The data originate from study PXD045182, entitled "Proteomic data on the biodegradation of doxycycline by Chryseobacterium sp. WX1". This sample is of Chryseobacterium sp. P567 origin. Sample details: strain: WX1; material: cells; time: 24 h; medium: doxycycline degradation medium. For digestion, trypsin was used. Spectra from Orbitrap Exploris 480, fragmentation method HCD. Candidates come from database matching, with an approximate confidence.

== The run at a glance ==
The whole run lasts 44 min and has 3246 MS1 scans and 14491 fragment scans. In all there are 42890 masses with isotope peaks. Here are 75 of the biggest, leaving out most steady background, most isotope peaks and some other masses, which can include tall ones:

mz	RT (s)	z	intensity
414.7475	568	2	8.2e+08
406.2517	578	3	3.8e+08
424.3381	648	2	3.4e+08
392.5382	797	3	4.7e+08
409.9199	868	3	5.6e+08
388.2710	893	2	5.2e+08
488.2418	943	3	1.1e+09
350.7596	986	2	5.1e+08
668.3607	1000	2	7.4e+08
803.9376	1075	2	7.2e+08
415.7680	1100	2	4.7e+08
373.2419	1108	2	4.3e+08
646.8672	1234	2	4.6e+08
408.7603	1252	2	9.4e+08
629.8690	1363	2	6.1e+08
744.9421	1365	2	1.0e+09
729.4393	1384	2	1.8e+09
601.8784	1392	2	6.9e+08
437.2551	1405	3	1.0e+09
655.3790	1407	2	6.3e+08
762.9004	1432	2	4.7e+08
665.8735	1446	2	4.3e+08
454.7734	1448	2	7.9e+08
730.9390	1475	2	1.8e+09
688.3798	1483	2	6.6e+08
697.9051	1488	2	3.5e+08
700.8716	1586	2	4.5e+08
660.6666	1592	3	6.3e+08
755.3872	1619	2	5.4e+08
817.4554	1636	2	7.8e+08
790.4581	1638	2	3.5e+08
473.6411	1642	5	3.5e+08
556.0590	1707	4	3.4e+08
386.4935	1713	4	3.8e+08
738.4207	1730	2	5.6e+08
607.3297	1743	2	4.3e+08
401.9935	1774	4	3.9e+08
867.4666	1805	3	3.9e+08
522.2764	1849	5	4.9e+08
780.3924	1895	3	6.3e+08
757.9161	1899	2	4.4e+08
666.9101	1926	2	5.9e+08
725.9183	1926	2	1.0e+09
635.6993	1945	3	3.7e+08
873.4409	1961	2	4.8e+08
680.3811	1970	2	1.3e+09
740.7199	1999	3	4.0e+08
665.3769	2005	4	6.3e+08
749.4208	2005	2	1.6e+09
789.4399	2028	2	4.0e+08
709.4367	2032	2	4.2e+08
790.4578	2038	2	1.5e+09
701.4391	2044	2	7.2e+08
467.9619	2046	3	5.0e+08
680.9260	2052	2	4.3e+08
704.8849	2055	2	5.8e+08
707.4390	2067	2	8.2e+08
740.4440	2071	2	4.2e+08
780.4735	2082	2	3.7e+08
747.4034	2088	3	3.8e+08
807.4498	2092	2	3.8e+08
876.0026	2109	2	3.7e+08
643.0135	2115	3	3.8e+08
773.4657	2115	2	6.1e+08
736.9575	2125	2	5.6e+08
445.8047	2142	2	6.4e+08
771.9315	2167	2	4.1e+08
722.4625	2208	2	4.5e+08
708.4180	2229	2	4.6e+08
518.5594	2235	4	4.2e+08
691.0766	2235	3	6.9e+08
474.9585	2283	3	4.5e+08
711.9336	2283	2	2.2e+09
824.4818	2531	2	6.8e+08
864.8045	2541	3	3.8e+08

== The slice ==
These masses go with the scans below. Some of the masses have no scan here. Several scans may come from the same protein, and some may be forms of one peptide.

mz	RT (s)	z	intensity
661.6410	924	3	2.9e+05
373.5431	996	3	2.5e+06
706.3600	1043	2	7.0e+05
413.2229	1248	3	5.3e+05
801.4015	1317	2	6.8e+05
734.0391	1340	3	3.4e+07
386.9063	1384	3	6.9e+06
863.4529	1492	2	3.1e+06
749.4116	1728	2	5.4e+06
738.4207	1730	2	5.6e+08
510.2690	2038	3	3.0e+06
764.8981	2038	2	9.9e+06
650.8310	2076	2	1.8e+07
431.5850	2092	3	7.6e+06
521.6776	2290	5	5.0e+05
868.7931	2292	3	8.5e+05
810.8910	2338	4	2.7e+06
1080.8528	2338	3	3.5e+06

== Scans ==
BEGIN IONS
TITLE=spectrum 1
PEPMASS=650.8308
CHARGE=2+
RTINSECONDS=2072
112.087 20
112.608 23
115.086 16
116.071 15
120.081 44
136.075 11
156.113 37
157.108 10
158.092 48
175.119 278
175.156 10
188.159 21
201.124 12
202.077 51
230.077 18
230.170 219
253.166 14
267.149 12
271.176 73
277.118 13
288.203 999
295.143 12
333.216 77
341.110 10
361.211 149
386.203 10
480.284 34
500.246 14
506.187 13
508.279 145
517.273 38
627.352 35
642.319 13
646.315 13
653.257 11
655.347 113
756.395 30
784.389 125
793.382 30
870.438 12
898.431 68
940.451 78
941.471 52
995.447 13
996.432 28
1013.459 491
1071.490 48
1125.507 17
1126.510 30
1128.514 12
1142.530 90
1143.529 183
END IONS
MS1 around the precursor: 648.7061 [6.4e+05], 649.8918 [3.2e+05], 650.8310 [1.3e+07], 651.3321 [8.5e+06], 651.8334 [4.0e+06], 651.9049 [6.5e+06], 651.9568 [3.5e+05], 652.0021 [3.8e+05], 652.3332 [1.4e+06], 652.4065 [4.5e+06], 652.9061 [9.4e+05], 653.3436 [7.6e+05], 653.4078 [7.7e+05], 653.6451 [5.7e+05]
First choice: (tmt)-MFFENDIR
ID confidence: very strong
From: Phenylalanine--tRNA ligase alpha subunit (pheS, A0A411DQ78, Chryseobacterium indologenes)
Assigned peaks: 288.203 y_2+ | 1013.459 b_6+ | 175.119 y_1+ | 230.170 whole tag | 361.211 b_1+ | 508.279 b_2+ | 784.389 b_4+ | 655.347 b_3+ | 940.451 y_7+ | 333.216 a_1+ | 271.176 y_2-NH3+ | 898.431 b_5+ | 158.092 y_1-NH3+ | 120.081 imm F | 517.273 y_4+ | 627.352 a_3+ | 480.284 a_2+ | 793.382 y_6+ | 756.395 a_4+ | 996.432 b_6-NH3+ | 112.087 imm R-NH3 | 230.077 int ND | 500.246 y_4-NH3+ | 277.118 int FE | 506.187 int FEND | 646.315 y_5+ | 642.319 precursor-NH3++ | 995.447 b_6-H2O+ | 870.438 a_5+ | 267.149 int FF-CO | 295.143 int FF | 157.108 y_1-H2O+ | 386.203 y_3-NH3+

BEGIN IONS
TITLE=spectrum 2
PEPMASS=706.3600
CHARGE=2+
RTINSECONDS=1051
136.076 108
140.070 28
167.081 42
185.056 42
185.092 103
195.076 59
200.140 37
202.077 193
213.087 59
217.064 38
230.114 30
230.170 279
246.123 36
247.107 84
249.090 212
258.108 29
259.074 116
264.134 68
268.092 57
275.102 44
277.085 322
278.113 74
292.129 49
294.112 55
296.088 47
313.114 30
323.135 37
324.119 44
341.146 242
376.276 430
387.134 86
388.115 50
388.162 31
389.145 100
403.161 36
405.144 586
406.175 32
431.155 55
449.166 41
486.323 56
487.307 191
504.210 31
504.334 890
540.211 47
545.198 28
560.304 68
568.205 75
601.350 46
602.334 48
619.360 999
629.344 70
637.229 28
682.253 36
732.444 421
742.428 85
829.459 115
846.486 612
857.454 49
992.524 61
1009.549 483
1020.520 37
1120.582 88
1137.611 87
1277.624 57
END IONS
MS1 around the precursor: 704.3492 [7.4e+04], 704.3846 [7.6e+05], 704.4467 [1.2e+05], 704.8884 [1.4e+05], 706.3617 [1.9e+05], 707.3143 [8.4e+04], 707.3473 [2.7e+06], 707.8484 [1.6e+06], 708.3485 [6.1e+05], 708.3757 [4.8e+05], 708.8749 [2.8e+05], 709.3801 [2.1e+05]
First choice: no reliable match

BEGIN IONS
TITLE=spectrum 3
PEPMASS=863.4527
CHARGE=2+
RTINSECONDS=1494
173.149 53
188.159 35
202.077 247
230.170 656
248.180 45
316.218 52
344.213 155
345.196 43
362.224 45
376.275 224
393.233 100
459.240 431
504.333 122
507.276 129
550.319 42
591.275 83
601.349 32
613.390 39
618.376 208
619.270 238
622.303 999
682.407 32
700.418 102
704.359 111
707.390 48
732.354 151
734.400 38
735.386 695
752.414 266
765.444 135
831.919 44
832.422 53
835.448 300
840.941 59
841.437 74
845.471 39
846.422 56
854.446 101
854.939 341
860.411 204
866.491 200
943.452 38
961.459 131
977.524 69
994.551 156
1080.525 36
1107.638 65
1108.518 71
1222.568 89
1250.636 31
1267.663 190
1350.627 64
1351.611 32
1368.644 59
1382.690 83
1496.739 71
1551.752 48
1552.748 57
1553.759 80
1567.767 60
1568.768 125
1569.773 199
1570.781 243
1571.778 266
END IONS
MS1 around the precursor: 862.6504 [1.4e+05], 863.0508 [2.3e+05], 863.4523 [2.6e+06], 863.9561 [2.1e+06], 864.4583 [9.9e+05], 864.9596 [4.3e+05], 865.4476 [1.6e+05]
First choice: (tmt)-NN(deam)C(cam)IQTFNQK(tmt)
ID confidence: very strong
From: Uncharacterized protein (EU348_03080, A0A411DII8, Chryseobacterium indologenes)
Assigned peaks: 230.170 whole tag | 459.240 b_2+ | 854.939 precursor-NH3++ | 619.270 b_3+ | 376.275 y_1+ | 618.376 y_3+ | 860.411 b_5+ | 866.491 y_5+ | 1267.663 y_8+ | 994.551 y_6+ | 344.213 b_1+ | 732.354 b_4+ | 765.444 y_4+ | 961.459 b_6+ | 504.333 y_2+ | 704.359 a_4+ | 854.446 precursor-H2O++ | 1222.568 b_8+ | 1382.690 y_9+ | 591.275 a_3+ | 1108.518 b_7+ | 977.524 y_6-NH3+ | 1107.638 y_7+ | 1350.627 b_9+ | 832.422 a_5+ | 316.218 a_1+ | 943.452 b_6-H2O+ | 1080.525 a_7+ | 601.349 y_3-NH3+ | 1250.636 y_8-NH3+

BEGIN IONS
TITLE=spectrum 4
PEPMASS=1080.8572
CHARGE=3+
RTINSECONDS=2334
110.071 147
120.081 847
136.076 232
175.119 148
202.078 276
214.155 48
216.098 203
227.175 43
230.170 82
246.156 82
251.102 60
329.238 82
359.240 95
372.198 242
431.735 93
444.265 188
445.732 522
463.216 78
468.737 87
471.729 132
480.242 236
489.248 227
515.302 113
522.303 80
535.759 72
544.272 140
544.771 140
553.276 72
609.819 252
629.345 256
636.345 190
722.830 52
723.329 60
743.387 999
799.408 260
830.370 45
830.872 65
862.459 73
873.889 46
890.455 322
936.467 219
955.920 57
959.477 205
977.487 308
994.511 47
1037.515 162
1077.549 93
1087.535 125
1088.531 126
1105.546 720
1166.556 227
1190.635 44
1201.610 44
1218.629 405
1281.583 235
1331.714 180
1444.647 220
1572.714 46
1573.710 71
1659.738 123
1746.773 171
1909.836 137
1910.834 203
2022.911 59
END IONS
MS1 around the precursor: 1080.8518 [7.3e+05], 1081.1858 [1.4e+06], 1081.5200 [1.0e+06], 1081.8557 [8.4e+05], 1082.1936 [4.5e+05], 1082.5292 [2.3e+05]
First choice: (tmt)-VDANNFSQIIYSSQYDETHYNYLAR
ID confidence: very strong
From: Vgr family protein (EU348_04380, A0A411DJ85, Chryseobacterium indologenes)
Assigned peaks: 743.387 b_5+ | 120.081 imm F | 1105.546 b_8+ | 1218.629 b_9+ | 890.455 b_6+ | 977.487 b_7+ | 799.408 y_6+ | 629.345 b_4+ | 1281.583 y_10+ | 136.076 imm Y | 1166.556 y_9+ | 1444.647 y_11+ | 936.467 y_7+ | 959.477 b_7-H2O+ | 216.098 int SQ | 1910.834 y_15+ isotope | 636.345 y_5+ | 444.265 b_2+ | 1331.714 b_10+ | 1746.773 y_14+ | 1037.515 y_8+ | 175.119 y_1+ | 110.071 imm H | 1909.836 y_15+ | 1088.531 b_8-H2O+ isotope | 1087.535 b_8-H2O+ | 1659.738 y_13+ | 515.302 b_3+ | 359.240 y_3+ | 1077.549 a_8+ | 468.737 y_7++ | 246.156 y_2+ | 329.238 b_1+ | 230.170 whole tag | 522.303 y_4+ | 862.459 a_6+ | 1573.710 y_12+ isotope | 830.872 y_13++ isotope | 723.329 y_11++ isotope | 251.102 int YS | 2022.911 y_16+ | 722.830 y_11++ | 1572.714 y_12+ | 873.889 y_14++ | 830.370 y_13++ | 1190.635 a_9+ | 1201.610 b_9-NH3+ | 227.175 int II

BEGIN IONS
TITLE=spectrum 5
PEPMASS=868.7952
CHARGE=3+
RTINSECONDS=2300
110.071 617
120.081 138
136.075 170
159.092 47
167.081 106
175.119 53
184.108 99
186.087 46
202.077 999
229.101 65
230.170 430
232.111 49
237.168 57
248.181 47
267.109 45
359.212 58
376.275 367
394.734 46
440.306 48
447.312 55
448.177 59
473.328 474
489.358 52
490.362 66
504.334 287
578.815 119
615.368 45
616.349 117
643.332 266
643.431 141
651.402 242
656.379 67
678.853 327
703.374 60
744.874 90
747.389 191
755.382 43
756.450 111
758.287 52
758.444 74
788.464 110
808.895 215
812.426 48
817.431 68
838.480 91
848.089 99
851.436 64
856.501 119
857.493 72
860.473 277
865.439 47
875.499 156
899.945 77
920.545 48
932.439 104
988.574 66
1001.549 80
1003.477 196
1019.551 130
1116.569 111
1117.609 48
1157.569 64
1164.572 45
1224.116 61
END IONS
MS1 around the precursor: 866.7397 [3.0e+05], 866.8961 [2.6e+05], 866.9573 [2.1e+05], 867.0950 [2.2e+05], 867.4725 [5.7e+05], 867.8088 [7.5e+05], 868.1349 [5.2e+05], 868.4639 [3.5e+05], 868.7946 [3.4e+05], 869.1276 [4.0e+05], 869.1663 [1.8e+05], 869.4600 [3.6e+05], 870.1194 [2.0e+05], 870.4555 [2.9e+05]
First choice: (tmt)-PISEISYHEAMELSHFGAK(tmt)
ID confidence: strong
From: Bifunctional aspartate kinase/homoserine dehydrogenase I (thrA, A0A411DK89, Chryseobacterium indologenes)
Assigned peaks: 110.071 imm H | 230.170 whole tag | 376.275 y_1+ | 678.853 b_10++ | 504.334 y_3+ | 643.332 b_9++ | 651.402 y_4+ | 808.895 b_12++ | 136.075 imm Y | 875.499 y_6+ | 120.081 imm F | 1019.551 b_7+ | 578.815 b_8++ | 856.501 b_6+ | 788.464 y_5+ | 838.480 b_6-H2O+ | 1001.549 b_7-H2O+ | 899.945 b_14-H2O++ | 857.493 y_6-H2O+ | 656.379 b_4+ | 988.574 y_7+ | 447.312 y_2+ | 440.306 b_2+ | 1117.609 y_8+ | 865.439 b_13++ | 394.734 y_5++ | 267.109 int HE

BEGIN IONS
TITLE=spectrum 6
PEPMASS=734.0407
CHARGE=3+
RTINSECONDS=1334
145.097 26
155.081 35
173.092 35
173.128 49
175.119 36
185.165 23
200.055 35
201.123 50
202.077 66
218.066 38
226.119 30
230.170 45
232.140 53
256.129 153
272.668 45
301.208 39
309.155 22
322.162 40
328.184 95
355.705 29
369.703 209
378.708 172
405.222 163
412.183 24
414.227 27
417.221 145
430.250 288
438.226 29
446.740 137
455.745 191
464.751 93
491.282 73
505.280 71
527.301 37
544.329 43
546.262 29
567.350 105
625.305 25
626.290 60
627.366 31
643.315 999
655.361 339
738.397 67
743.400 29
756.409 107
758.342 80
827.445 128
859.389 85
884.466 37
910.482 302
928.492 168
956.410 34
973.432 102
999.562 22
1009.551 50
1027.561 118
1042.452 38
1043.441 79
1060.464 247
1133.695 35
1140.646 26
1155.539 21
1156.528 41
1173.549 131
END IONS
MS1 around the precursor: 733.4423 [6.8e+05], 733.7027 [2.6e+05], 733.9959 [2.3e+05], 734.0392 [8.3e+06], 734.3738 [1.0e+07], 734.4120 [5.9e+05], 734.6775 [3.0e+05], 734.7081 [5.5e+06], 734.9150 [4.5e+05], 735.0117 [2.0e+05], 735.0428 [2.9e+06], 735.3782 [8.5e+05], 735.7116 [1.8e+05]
First choice: (tmt)-AEPQTATVISNTDPEGQGR
ID confidence: very strong
From: Vgr family protein (EU348_04380, A0A411DJ85, Chryseobacterium indologenes)
Assigned peaks: 643.315 y_6+ | 655.361 b_4+ | 910.482 b_7-H2O+ | 430.250 b_2+ | 1060.464 y_10+ | 928.492 b_7+ | 417.221 y_4+ | 1173.549 y_11+ | 827.445 b_6+ | 1027.561 b_8+ | 756.409 b_5+ | 973.432 y_9+ | 859.389 y_8+ | 758.342 y_7+ | 1043.441 y_10-NH3+ | 738.397 b_5-H2O+ | 626.290 y_6-NH3+ | 232.140 y_2+ | 1009.551 b_8-H2O+ | 201.123 int TV | 173.128 int TV-CO | 230.170 whole tag | 1156.528 y_11-NH3+ | 322.162 y_6++ | 301.208 b_1+ | 1042.452 y_10-H2O+ | 527.301 b_3+ | 175.119 y_1+ | 173.092 int TA | 155.081 int TA-H2O | 956.410 y_9-NH3+ | 627.366 a_4+ | 226.119 int PQ | 546.262 y_5+ | 145.097 int TA-CO | 1140.646 b_9+ | 625.305 y_6-H2O+ | 412.183 int PEGQ | 999.562 a_8+ | 1155.539 y_11-H2O+

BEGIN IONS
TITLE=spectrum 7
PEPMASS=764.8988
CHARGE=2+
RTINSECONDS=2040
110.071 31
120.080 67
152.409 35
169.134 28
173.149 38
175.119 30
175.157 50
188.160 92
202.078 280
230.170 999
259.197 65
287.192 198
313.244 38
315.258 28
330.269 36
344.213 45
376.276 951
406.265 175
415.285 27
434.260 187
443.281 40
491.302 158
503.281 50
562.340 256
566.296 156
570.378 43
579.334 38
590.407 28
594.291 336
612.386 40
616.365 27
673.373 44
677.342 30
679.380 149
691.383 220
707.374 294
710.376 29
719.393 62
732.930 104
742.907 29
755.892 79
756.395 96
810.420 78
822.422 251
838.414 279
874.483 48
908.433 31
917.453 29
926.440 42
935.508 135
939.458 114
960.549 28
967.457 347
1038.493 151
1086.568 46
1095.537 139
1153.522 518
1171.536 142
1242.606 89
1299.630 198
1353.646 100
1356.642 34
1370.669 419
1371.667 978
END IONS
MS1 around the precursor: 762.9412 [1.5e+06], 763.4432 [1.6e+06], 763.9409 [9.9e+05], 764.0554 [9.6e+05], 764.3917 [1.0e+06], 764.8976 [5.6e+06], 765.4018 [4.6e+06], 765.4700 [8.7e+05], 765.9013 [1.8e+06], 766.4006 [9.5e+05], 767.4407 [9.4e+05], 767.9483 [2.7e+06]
First choice: (tmt)-GFC(cam)LMEADK(tmt)
ID confidence: very strong
From: Crp/Fnr family transcriptional regulator (EU348_21505, A0A411DT95, Chryseobacterium indologenes)
Assigned peaks: 230.170 whole tag | 376.276 y_1+ | 1153.522 b_8+ | 967.457 b_6+ | 594.291 b_3+ | 707.374 b_4+ | 838.414 b_5+ | 562.340 y_3+ | 822.422 y_5+ | 691.383 y_4+ | 287.192 b_1+ | 434.260 b_2+ | 406.265 a_2+ | 491.302 y_2+ | 566.296 a_3+ | 1038.493 b_7+ | 679.380 a_4+ | 1095.537 y_7+ | 935.508 y_6+ | 939.458 a_6+ | 756.395 precursor-H2O++ isotope | 1242.606 y_8+ | 755.892 precursor-H2O++ | 810.420 a_5+ | 120.080 imm F | 259.197 a_1+ | 673.373 y_4-H2O+

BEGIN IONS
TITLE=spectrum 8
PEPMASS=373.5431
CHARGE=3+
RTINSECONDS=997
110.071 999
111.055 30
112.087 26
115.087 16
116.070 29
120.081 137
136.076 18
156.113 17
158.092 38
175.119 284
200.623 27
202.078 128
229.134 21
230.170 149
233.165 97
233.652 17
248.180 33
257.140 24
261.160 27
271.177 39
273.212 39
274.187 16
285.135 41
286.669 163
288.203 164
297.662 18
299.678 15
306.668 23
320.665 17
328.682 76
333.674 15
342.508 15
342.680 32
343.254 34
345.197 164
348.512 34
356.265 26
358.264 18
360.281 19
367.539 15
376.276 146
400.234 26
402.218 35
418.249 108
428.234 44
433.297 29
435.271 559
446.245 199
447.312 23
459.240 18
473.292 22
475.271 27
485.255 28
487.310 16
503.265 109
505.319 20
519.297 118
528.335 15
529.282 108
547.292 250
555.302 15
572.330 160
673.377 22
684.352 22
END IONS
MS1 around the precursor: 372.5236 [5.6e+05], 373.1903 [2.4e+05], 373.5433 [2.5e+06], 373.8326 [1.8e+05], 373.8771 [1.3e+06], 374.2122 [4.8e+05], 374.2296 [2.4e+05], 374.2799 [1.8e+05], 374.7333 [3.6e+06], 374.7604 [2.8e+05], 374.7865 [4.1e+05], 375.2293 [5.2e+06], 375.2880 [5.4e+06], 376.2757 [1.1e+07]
First choice: (tmt)-DTTHFIR
ID confidence: very strong
From: Vgr family protein (EU348_04380, A0A411DJ85, Chryseobacterium indologenes)
Assigned peaks: 110.071 imm H | 435.271 y_3+ | 175.119 y_1+ | 547.292 b_3+ | 446.245 b_2+ | 288.203 y_2+ | 345.197 b_1+ | 286.669 y_4++ | 572.330 y_4+ | 230.170 whole tag | 120.081 imm F | 519.297 a_3+ | 529.282 b_3-H2O+ | 418.249 a_2+ | 233.165 int FI-CO | 328.682 y_5-NH3++ | 428.234 b_2-H2O+ | 285.135 int HF | 271.177 y_2-NH3+ | 158.092 y_1-NH3+ | 342.680 b_4++ | 261.160 int FI | 112.087 imm R-NH3 | 257.140 int HF-CO | 673.377 y_5+ | 684.352 b_4+ | 333.674 b_4-H2O++ | 367.539 precursor-H2O+++ | 555.302 y_4-NH3+

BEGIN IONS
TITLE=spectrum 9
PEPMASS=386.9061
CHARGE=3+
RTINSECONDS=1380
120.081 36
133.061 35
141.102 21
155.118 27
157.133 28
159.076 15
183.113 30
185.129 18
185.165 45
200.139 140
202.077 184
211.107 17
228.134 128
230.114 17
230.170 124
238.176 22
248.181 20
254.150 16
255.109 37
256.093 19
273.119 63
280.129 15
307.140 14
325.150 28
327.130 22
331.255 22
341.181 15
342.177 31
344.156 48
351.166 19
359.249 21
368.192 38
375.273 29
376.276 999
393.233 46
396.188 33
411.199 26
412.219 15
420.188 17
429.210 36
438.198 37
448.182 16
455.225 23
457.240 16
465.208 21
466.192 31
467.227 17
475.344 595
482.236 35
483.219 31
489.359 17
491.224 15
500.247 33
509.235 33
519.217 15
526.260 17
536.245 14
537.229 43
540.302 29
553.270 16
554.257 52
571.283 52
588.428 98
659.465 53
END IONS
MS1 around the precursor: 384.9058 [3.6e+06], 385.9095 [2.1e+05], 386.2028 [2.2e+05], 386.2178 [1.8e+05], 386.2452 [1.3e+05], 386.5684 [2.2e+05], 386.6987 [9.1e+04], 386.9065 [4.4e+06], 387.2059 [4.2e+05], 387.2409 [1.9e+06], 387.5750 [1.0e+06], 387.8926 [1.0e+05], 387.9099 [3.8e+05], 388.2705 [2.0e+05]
First choice: NLNSAALVK(tmt)
ID confidence: very strong
From: Magnesium-transporting ATPase, P-type 1 (mgtA, A0AAD0Z0D1, Chryseobacterium indologenes)
Assigned peaks: 376.276 y_1+ | 475.344 y_2+ | 200.139 a_2+ | 228.134 b_2+ | 230.170 whole tag | 588.428 y_3+ | 273.119 int NSA | 659.465 y_4+ | 571.283 b_6+ | 554.257 b_6-NH3+ | 344.156 int NSAA | 255.109 int NSA-H2O | 429.210 b_4+ | 482.236 b_5-H2O+ | 500.247 b_5+ | 483.219 b_5-NH3+ | 342.177 b_3+ | 325.150 b_3-NH3+ | 157.133 int AL-CO | 411.199 b_4-H2O+ | 238.176 y_2++ | 359.249 y_1-NH3+ | 185.129 int AL | 230.114 int SAA | 211.107 b_2-NH3+ | 553.270 b_6-H2O+ | 159.076 int SA

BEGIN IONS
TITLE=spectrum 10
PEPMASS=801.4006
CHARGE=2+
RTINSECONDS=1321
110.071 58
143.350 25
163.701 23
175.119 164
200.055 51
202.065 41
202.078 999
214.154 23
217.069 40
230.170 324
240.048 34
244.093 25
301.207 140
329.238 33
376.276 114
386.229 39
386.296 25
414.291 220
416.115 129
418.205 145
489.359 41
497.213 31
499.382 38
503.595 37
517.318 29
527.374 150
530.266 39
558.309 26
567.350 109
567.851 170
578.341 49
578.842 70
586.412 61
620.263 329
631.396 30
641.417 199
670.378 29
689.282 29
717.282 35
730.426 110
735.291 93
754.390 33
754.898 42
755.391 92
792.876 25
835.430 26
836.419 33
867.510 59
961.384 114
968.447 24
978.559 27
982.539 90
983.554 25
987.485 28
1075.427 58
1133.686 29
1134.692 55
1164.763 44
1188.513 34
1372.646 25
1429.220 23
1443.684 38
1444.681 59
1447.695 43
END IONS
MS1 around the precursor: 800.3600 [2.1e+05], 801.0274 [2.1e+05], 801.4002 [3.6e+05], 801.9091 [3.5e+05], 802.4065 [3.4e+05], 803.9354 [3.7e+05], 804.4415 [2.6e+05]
First choice: (tmt)-ALINPEN(deam)SDQDR
ID confidence: very strong
From: 5-carboxymethyl-2-hydroxymuconate Delta-isomerase (EU348_01270, A0A411DHJ0, Chryseobacterium indologenes)
Assigned peaks: 620.263 y_5+ | 230.170 whole tag | 414.291 b_2+ | 641.417 b_4+ | 175.119 y_1+ | 527.374 b_3+ | 418.205 y_3+ | 301.207 b_1+ | 961.384 y_8+ | 735.291 y_6+ | 982.539 b_7+ | 867.510 b_6+ | 1075.427 y_9+ | 499.382 a_3+ | 717.282 y_6-H2O+ | 1188.513 y_10+ | 386.296 a_2+

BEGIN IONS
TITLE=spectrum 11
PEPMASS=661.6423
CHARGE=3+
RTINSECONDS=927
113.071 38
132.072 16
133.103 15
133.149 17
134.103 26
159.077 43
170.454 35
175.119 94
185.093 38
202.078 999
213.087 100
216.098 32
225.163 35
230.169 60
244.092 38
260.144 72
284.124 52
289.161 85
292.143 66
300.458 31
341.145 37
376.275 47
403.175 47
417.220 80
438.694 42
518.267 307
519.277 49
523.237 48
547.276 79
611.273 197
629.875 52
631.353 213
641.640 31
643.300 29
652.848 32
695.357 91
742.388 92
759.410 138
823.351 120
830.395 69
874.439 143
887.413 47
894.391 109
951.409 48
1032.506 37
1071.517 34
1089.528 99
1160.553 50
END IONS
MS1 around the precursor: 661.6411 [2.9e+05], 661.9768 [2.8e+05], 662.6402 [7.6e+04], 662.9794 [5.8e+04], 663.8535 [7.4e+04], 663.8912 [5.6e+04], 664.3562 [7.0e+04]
First choice: (tmt)-M(ox)M(ox)SPDAGGTDQITQNR
ID confidence: very strong
From: Vgr family protein (EU348_04380, A0A411DJ85, Chryseobacterium indologenes)
Assigned peaks: 518.267 y_4+ | 631.353 y_5+ | 611.273 b_3+ | 874.439 y_7+ | 759.410 y_6+ | 823.351 b_5+ | 894.391 b_6+ | 213.087 int PD | 1089.528 y_10+ | 175.119 y_1+ | 742.388 y_6-NH3+ | 289.161 y_2+ | 417.220 y_3+ | 547.276 b_3-CH4SO+ | 830.395 b_6-CH4SO+ | 230.169 whole tag | 284.124 int PDA | 951.409 b_7+ | 887.413 b_7-CH4SO+ | 159.077 int GT | 185.093 int SP | 244.092 int DQ | 1032.506 y_9+ | 341.145 int PDAG | 1071.517 y_10-H2O+ | 216.098 int GGT

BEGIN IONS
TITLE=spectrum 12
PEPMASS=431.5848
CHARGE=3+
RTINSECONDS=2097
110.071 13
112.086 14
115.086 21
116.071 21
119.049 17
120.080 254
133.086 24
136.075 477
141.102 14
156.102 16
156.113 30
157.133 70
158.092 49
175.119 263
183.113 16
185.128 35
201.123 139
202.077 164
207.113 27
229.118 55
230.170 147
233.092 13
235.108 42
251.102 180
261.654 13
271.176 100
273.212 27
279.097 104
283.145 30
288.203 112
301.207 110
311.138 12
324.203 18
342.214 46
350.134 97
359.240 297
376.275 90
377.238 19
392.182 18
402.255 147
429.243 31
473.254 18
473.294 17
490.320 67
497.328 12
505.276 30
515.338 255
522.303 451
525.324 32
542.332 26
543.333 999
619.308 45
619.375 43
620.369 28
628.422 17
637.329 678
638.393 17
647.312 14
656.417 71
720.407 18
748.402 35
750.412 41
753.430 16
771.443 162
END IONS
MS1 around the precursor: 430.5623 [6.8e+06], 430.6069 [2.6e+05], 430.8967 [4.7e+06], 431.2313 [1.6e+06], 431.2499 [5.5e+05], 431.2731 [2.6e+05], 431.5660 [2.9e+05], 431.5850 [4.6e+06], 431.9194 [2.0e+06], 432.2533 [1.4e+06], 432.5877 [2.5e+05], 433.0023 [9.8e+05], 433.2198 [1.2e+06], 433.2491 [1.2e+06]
First choice: (tmt)-AELIDYAIR
ID confidence: very strong
From: DUF2795 domain-containing protein (AOB46_13665, A0A0N0ZUW9, Chryseobacterium indologenes)
Assigned peaks: 543.333 b_3+ | 637.329 y_5+ | 136.075 imm Y | 522.303 y_4+ | 359.240 y_3+ | 175.119 y_1+ | 515.338 a_3+ | 251.102 int DY-CO | 771.443 b_5+ | 402.255 a_2+ | 230.170 whole tag | 201.123 int ID-CO | 288.203 y_2+ | 301.207 b_1+ | 279.097 int DY | 271.176 y_2-NH3+ | 350.134 int DYA | 656.417 b_4+ | 157.133 int AI-CO | 229.118 int ID | 158.092 y_1-NH3+ | 342.214 y_3-NH3+ | 235.108 int YA | 750.412 y_6+ | 185.128 int AI | 525.324 b_3-H2O+ | 505.276 y_4-NH3+ | 273.212 a_1+ | 207.113 int YA-CO | 392.182 int IDY | 628.422 a_4+ | 753.430 b_5-H2O+ | 112.086 imm R-NH3 | 261.654 y_4++

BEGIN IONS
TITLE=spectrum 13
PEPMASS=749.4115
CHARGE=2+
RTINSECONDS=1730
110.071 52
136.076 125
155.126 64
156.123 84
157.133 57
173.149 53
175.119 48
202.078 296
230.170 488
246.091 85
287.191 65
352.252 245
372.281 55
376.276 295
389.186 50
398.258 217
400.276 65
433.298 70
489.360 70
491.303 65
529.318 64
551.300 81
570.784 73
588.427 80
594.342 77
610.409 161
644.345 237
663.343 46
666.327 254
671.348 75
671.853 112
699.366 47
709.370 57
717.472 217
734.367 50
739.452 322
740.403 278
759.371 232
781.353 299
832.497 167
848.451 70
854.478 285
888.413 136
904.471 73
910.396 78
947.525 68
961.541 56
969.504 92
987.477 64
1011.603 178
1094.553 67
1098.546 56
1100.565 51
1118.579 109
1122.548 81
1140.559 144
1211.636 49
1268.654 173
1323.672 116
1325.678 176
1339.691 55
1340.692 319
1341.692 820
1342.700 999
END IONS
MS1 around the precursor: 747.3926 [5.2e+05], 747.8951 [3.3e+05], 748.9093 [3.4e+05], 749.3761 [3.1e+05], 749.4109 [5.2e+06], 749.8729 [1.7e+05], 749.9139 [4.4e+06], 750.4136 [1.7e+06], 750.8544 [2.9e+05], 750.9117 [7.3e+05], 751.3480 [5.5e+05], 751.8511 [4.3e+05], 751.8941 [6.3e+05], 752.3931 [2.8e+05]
First choice: (tmt)-GIEDDEVLK(tmt) and a sodium ion in place of a proton (+21.982 Da), position not fixed by the fragments
ID confidence: strong
From: Magnesium-transporting ATPase, P-type 1 (mgtA, A0AAD0Z0D1, Chryseobacterium indologenes)
Assigned peaks: 230.170 whole tag | 739.452 y_4+ | 376.276 y_1+ | 854.478 y_5+ | 740.403 precursor-H2O++ | 644.345 b_4+ | 759.371 b_5+ | 969.504 y_6+ | 1122.548 b_8+ | 588.427 y_3+ | 910.396 b_6+ | 489.360 y_2+ | 1094.553 a_8+ | 400.276 b_2+ | 287.191 b_1+ | 529.318 b_3+ | 1098.546 y_7+ | 372.281 a_2+ | 1211.636 y_8+

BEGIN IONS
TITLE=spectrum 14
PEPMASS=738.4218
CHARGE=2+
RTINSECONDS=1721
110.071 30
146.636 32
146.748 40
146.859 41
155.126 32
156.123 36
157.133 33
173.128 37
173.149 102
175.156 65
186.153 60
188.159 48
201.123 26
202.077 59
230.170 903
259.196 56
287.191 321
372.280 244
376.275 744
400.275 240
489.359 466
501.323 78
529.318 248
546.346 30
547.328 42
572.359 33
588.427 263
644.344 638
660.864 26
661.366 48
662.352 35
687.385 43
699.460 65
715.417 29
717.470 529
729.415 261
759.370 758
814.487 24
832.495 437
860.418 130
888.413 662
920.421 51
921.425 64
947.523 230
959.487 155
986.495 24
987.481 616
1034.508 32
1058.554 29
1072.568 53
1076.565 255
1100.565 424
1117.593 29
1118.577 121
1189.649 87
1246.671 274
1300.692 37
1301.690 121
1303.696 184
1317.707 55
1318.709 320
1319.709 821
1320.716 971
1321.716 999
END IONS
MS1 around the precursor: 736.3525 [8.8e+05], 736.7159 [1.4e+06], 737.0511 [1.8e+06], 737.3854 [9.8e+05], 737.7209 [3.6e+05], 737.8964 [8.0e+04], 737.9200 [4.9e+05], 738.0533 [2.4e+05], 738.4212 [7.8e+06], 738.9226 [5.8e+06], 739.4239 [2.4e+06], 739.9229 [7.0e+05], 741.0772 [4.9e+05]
Compared with scan 13, this peptide measures about 21.98 Da lighter. The peaks in common include scan 13's b_1+, b_2+, b_3+, b_4+, b_5+, y_1+, y_2+ and y_3+. Moved by the same mass: scan 13's b_6+ to 888.413, b_8+ to 1100.565, y_4+ to 717.470, y_5+ to 832.495, y_6+ to 947.523.
First choice: (tmt)-GIEDDEVLK(tmt)
ID confidence: very strong
From: Magnesium-transporting ATPase, P-type 1 (mgtA, A0AAD0Z0D1, Chryseobacterium indologenes)
Assigned peaks: 230.170 whole tag | 759.370 b_5+ | 376.275 y_1+ | 888.413 b_6+ | 644.344 b_4+ | 987.481 b_7+ | 717.470 y_4+ | 489.359 y_2+ | 832.495 y_5+ | 1100.565 b_8+ | 287.191 b_1+ | 588.427 y_3+ | 729.415 precursor-H2O++ | 1076.565 y_7+ | 529.318 b_3+ | 372.280 a_2+ | 400.275 b_2+ | 947.523 y_6+ | 959.487 a_7+ | 860.418 a_6+ | 1189.649 y_8+ | 501.323 a_3+ | 699.460 y_4-H2O+ | 259.196 a_1+ | 1072.568 a_8+ | 1058.554 y_7-H2O+ | 814.487 y_5-H2O+

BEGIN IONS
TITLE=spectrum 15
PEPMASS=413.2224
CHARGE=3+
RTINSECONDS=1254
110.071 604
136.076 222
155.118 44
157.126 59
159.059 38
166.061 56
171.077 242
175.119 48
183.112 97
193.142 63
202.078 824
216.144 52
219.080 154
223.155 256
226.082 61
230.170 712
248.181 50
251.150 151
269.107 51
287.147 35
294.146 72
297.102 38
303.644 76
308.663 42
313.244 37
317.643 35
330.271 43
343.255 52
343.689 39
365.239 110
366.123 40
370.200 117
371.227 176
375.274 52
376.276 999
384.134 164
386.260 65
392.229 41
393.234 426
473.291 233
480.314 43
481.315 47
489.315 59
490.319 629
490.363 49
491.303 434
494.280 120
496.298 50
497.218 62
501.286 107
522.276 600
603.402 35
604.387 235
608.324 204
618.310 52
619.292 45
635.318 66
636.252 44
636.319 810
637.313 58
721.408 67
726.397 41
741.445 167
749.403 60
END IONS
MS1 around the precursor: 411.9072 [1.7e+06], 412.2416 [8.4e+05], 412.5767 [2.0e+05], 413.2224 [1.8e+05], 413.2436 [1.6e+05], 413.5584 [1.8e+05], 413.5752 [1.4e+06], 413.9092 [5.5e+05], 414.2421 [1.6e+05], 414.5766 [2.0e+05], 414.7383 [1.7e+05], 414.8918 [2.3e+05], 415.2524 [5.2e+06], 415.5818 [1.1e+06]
First choice: DMHIHLDK(tmt)
ID confidence: very strong
From: Deaminase (EG352_09625, A0AAD1DW80, Chryseobacterium indologenes)
Assigned peaks: 376.276 y_1+ | 230.170 whole tag | 110.071 imm H | 491.303 y_2+ | 604.387 y_3+ | 473.291 y_2-H2O+ | 371.227 y_4++ | 741.445 y_4+ | 384.134 b_3+ | 219.080 a_2+ | 497.218 b_4+ | 496.298 y_6++ | 366.123 b_3-H2O+ | 317.643 b_5++

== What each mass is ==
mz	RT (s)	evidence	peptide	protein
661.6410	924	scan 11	(tmt)-M(ox)M(ox)SPDAGGTDQITQNR	Vgr family protein (A0A411DJ85)
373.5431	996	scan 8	(tmt)-DTTHFIR	Vgr family protein (A0A411DJ85)
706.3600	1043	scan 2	no label	-
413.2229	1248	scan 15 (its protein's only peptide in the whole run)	DMHIHLDK(tmt)	Deaminase (A0AAD1DW80) (rests on one peptide)
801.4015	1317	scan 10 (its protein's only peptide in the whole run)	(tmt)-ALINPEN(deam)SDQDR	5-carboxymethyl-2-hydroxymuconate Delta-isomerase (A0A411DHJ0) (rests on one peptide)
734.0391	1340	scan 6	(tmt)-AEPQTATVISNTDPEGQGR	Vgr family protein (A0A411DJ85)
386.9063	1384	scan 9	NLNSAALVK(tmt)	mgtA
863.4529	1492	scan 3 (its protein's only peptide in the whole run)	(tmt)-NN(deam)C(cam)IQTFNQK(tmt)	Uncharacterized protein (A0A411DII8) (rests on one peptide)
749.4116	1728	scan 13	(tmt)-GIEDDEVLK(tmt) plus a sodium ion in place of a proton (+21.982 Da), site not determined	mgtA
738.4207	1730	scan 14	(tmt)-GIEDDEVLK(tmt)	mgtA
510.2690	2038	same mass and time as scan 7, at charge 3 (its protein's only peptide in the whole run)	(tmt)-GFC(cam)LMEADK(tmt)	Crp/Fnr family transcriptional regulator (A0A411DT95) (rests on one peptide)
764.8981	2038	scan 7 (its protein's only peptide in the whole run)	(tmt)-GFC(cam)LMEADK(tmt)	Crp/Fnr family transcriptional regulator (A0A411DT95) (rests on one peptide)
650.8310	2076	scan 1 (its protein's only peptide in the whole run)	(tmt)-MFFENDIR	pheS (rests on one peptide)
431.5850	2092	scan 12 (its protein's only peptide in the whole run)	(tmt)-AELIDYAIR	DUF2795 domain-containing protein (A0A0N0ZUW9) (rests on one peptide)
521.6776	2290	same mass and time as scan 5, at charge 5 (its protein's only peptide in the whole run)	(tmt)-PISEISYHEAMELSHFGAK(tmt)	thrA (rests on one peptide)
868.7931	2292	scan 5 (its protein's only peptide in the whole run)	(tmt)-PISEISYHEAMELSHFGAK(tmt)	thrA (rests on one peptide)
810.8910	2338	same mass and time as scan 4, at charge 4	(tmt)-VDANNFSQIIYSSQYDETHYNYLAR	Vgr family protein (A0A411DJ85)
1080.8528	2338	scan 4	(tmt)-VDANNFSQIIYSSQYDETHYNYLAR	Vgr family protein (A0A411DJ85)

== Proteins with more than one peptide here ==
- Scans 4, 6, 8 and 11: 4 peptides of Vgr family protein (EU348_04380, A0A411DJ85, Chryseobacterium indologenes). These scans cover residues 176-200, 396-414 and 425-447 of its 643 residues.
- Scans 9, 13 and 14: 2 peptides of Magnesium-transporting ATPase, P-type 1 (mgtA, A0AAD0Z0D1, Chryseobacterium indologenes). These scans cover residues 9-17 and 373-381 of its 890 residues.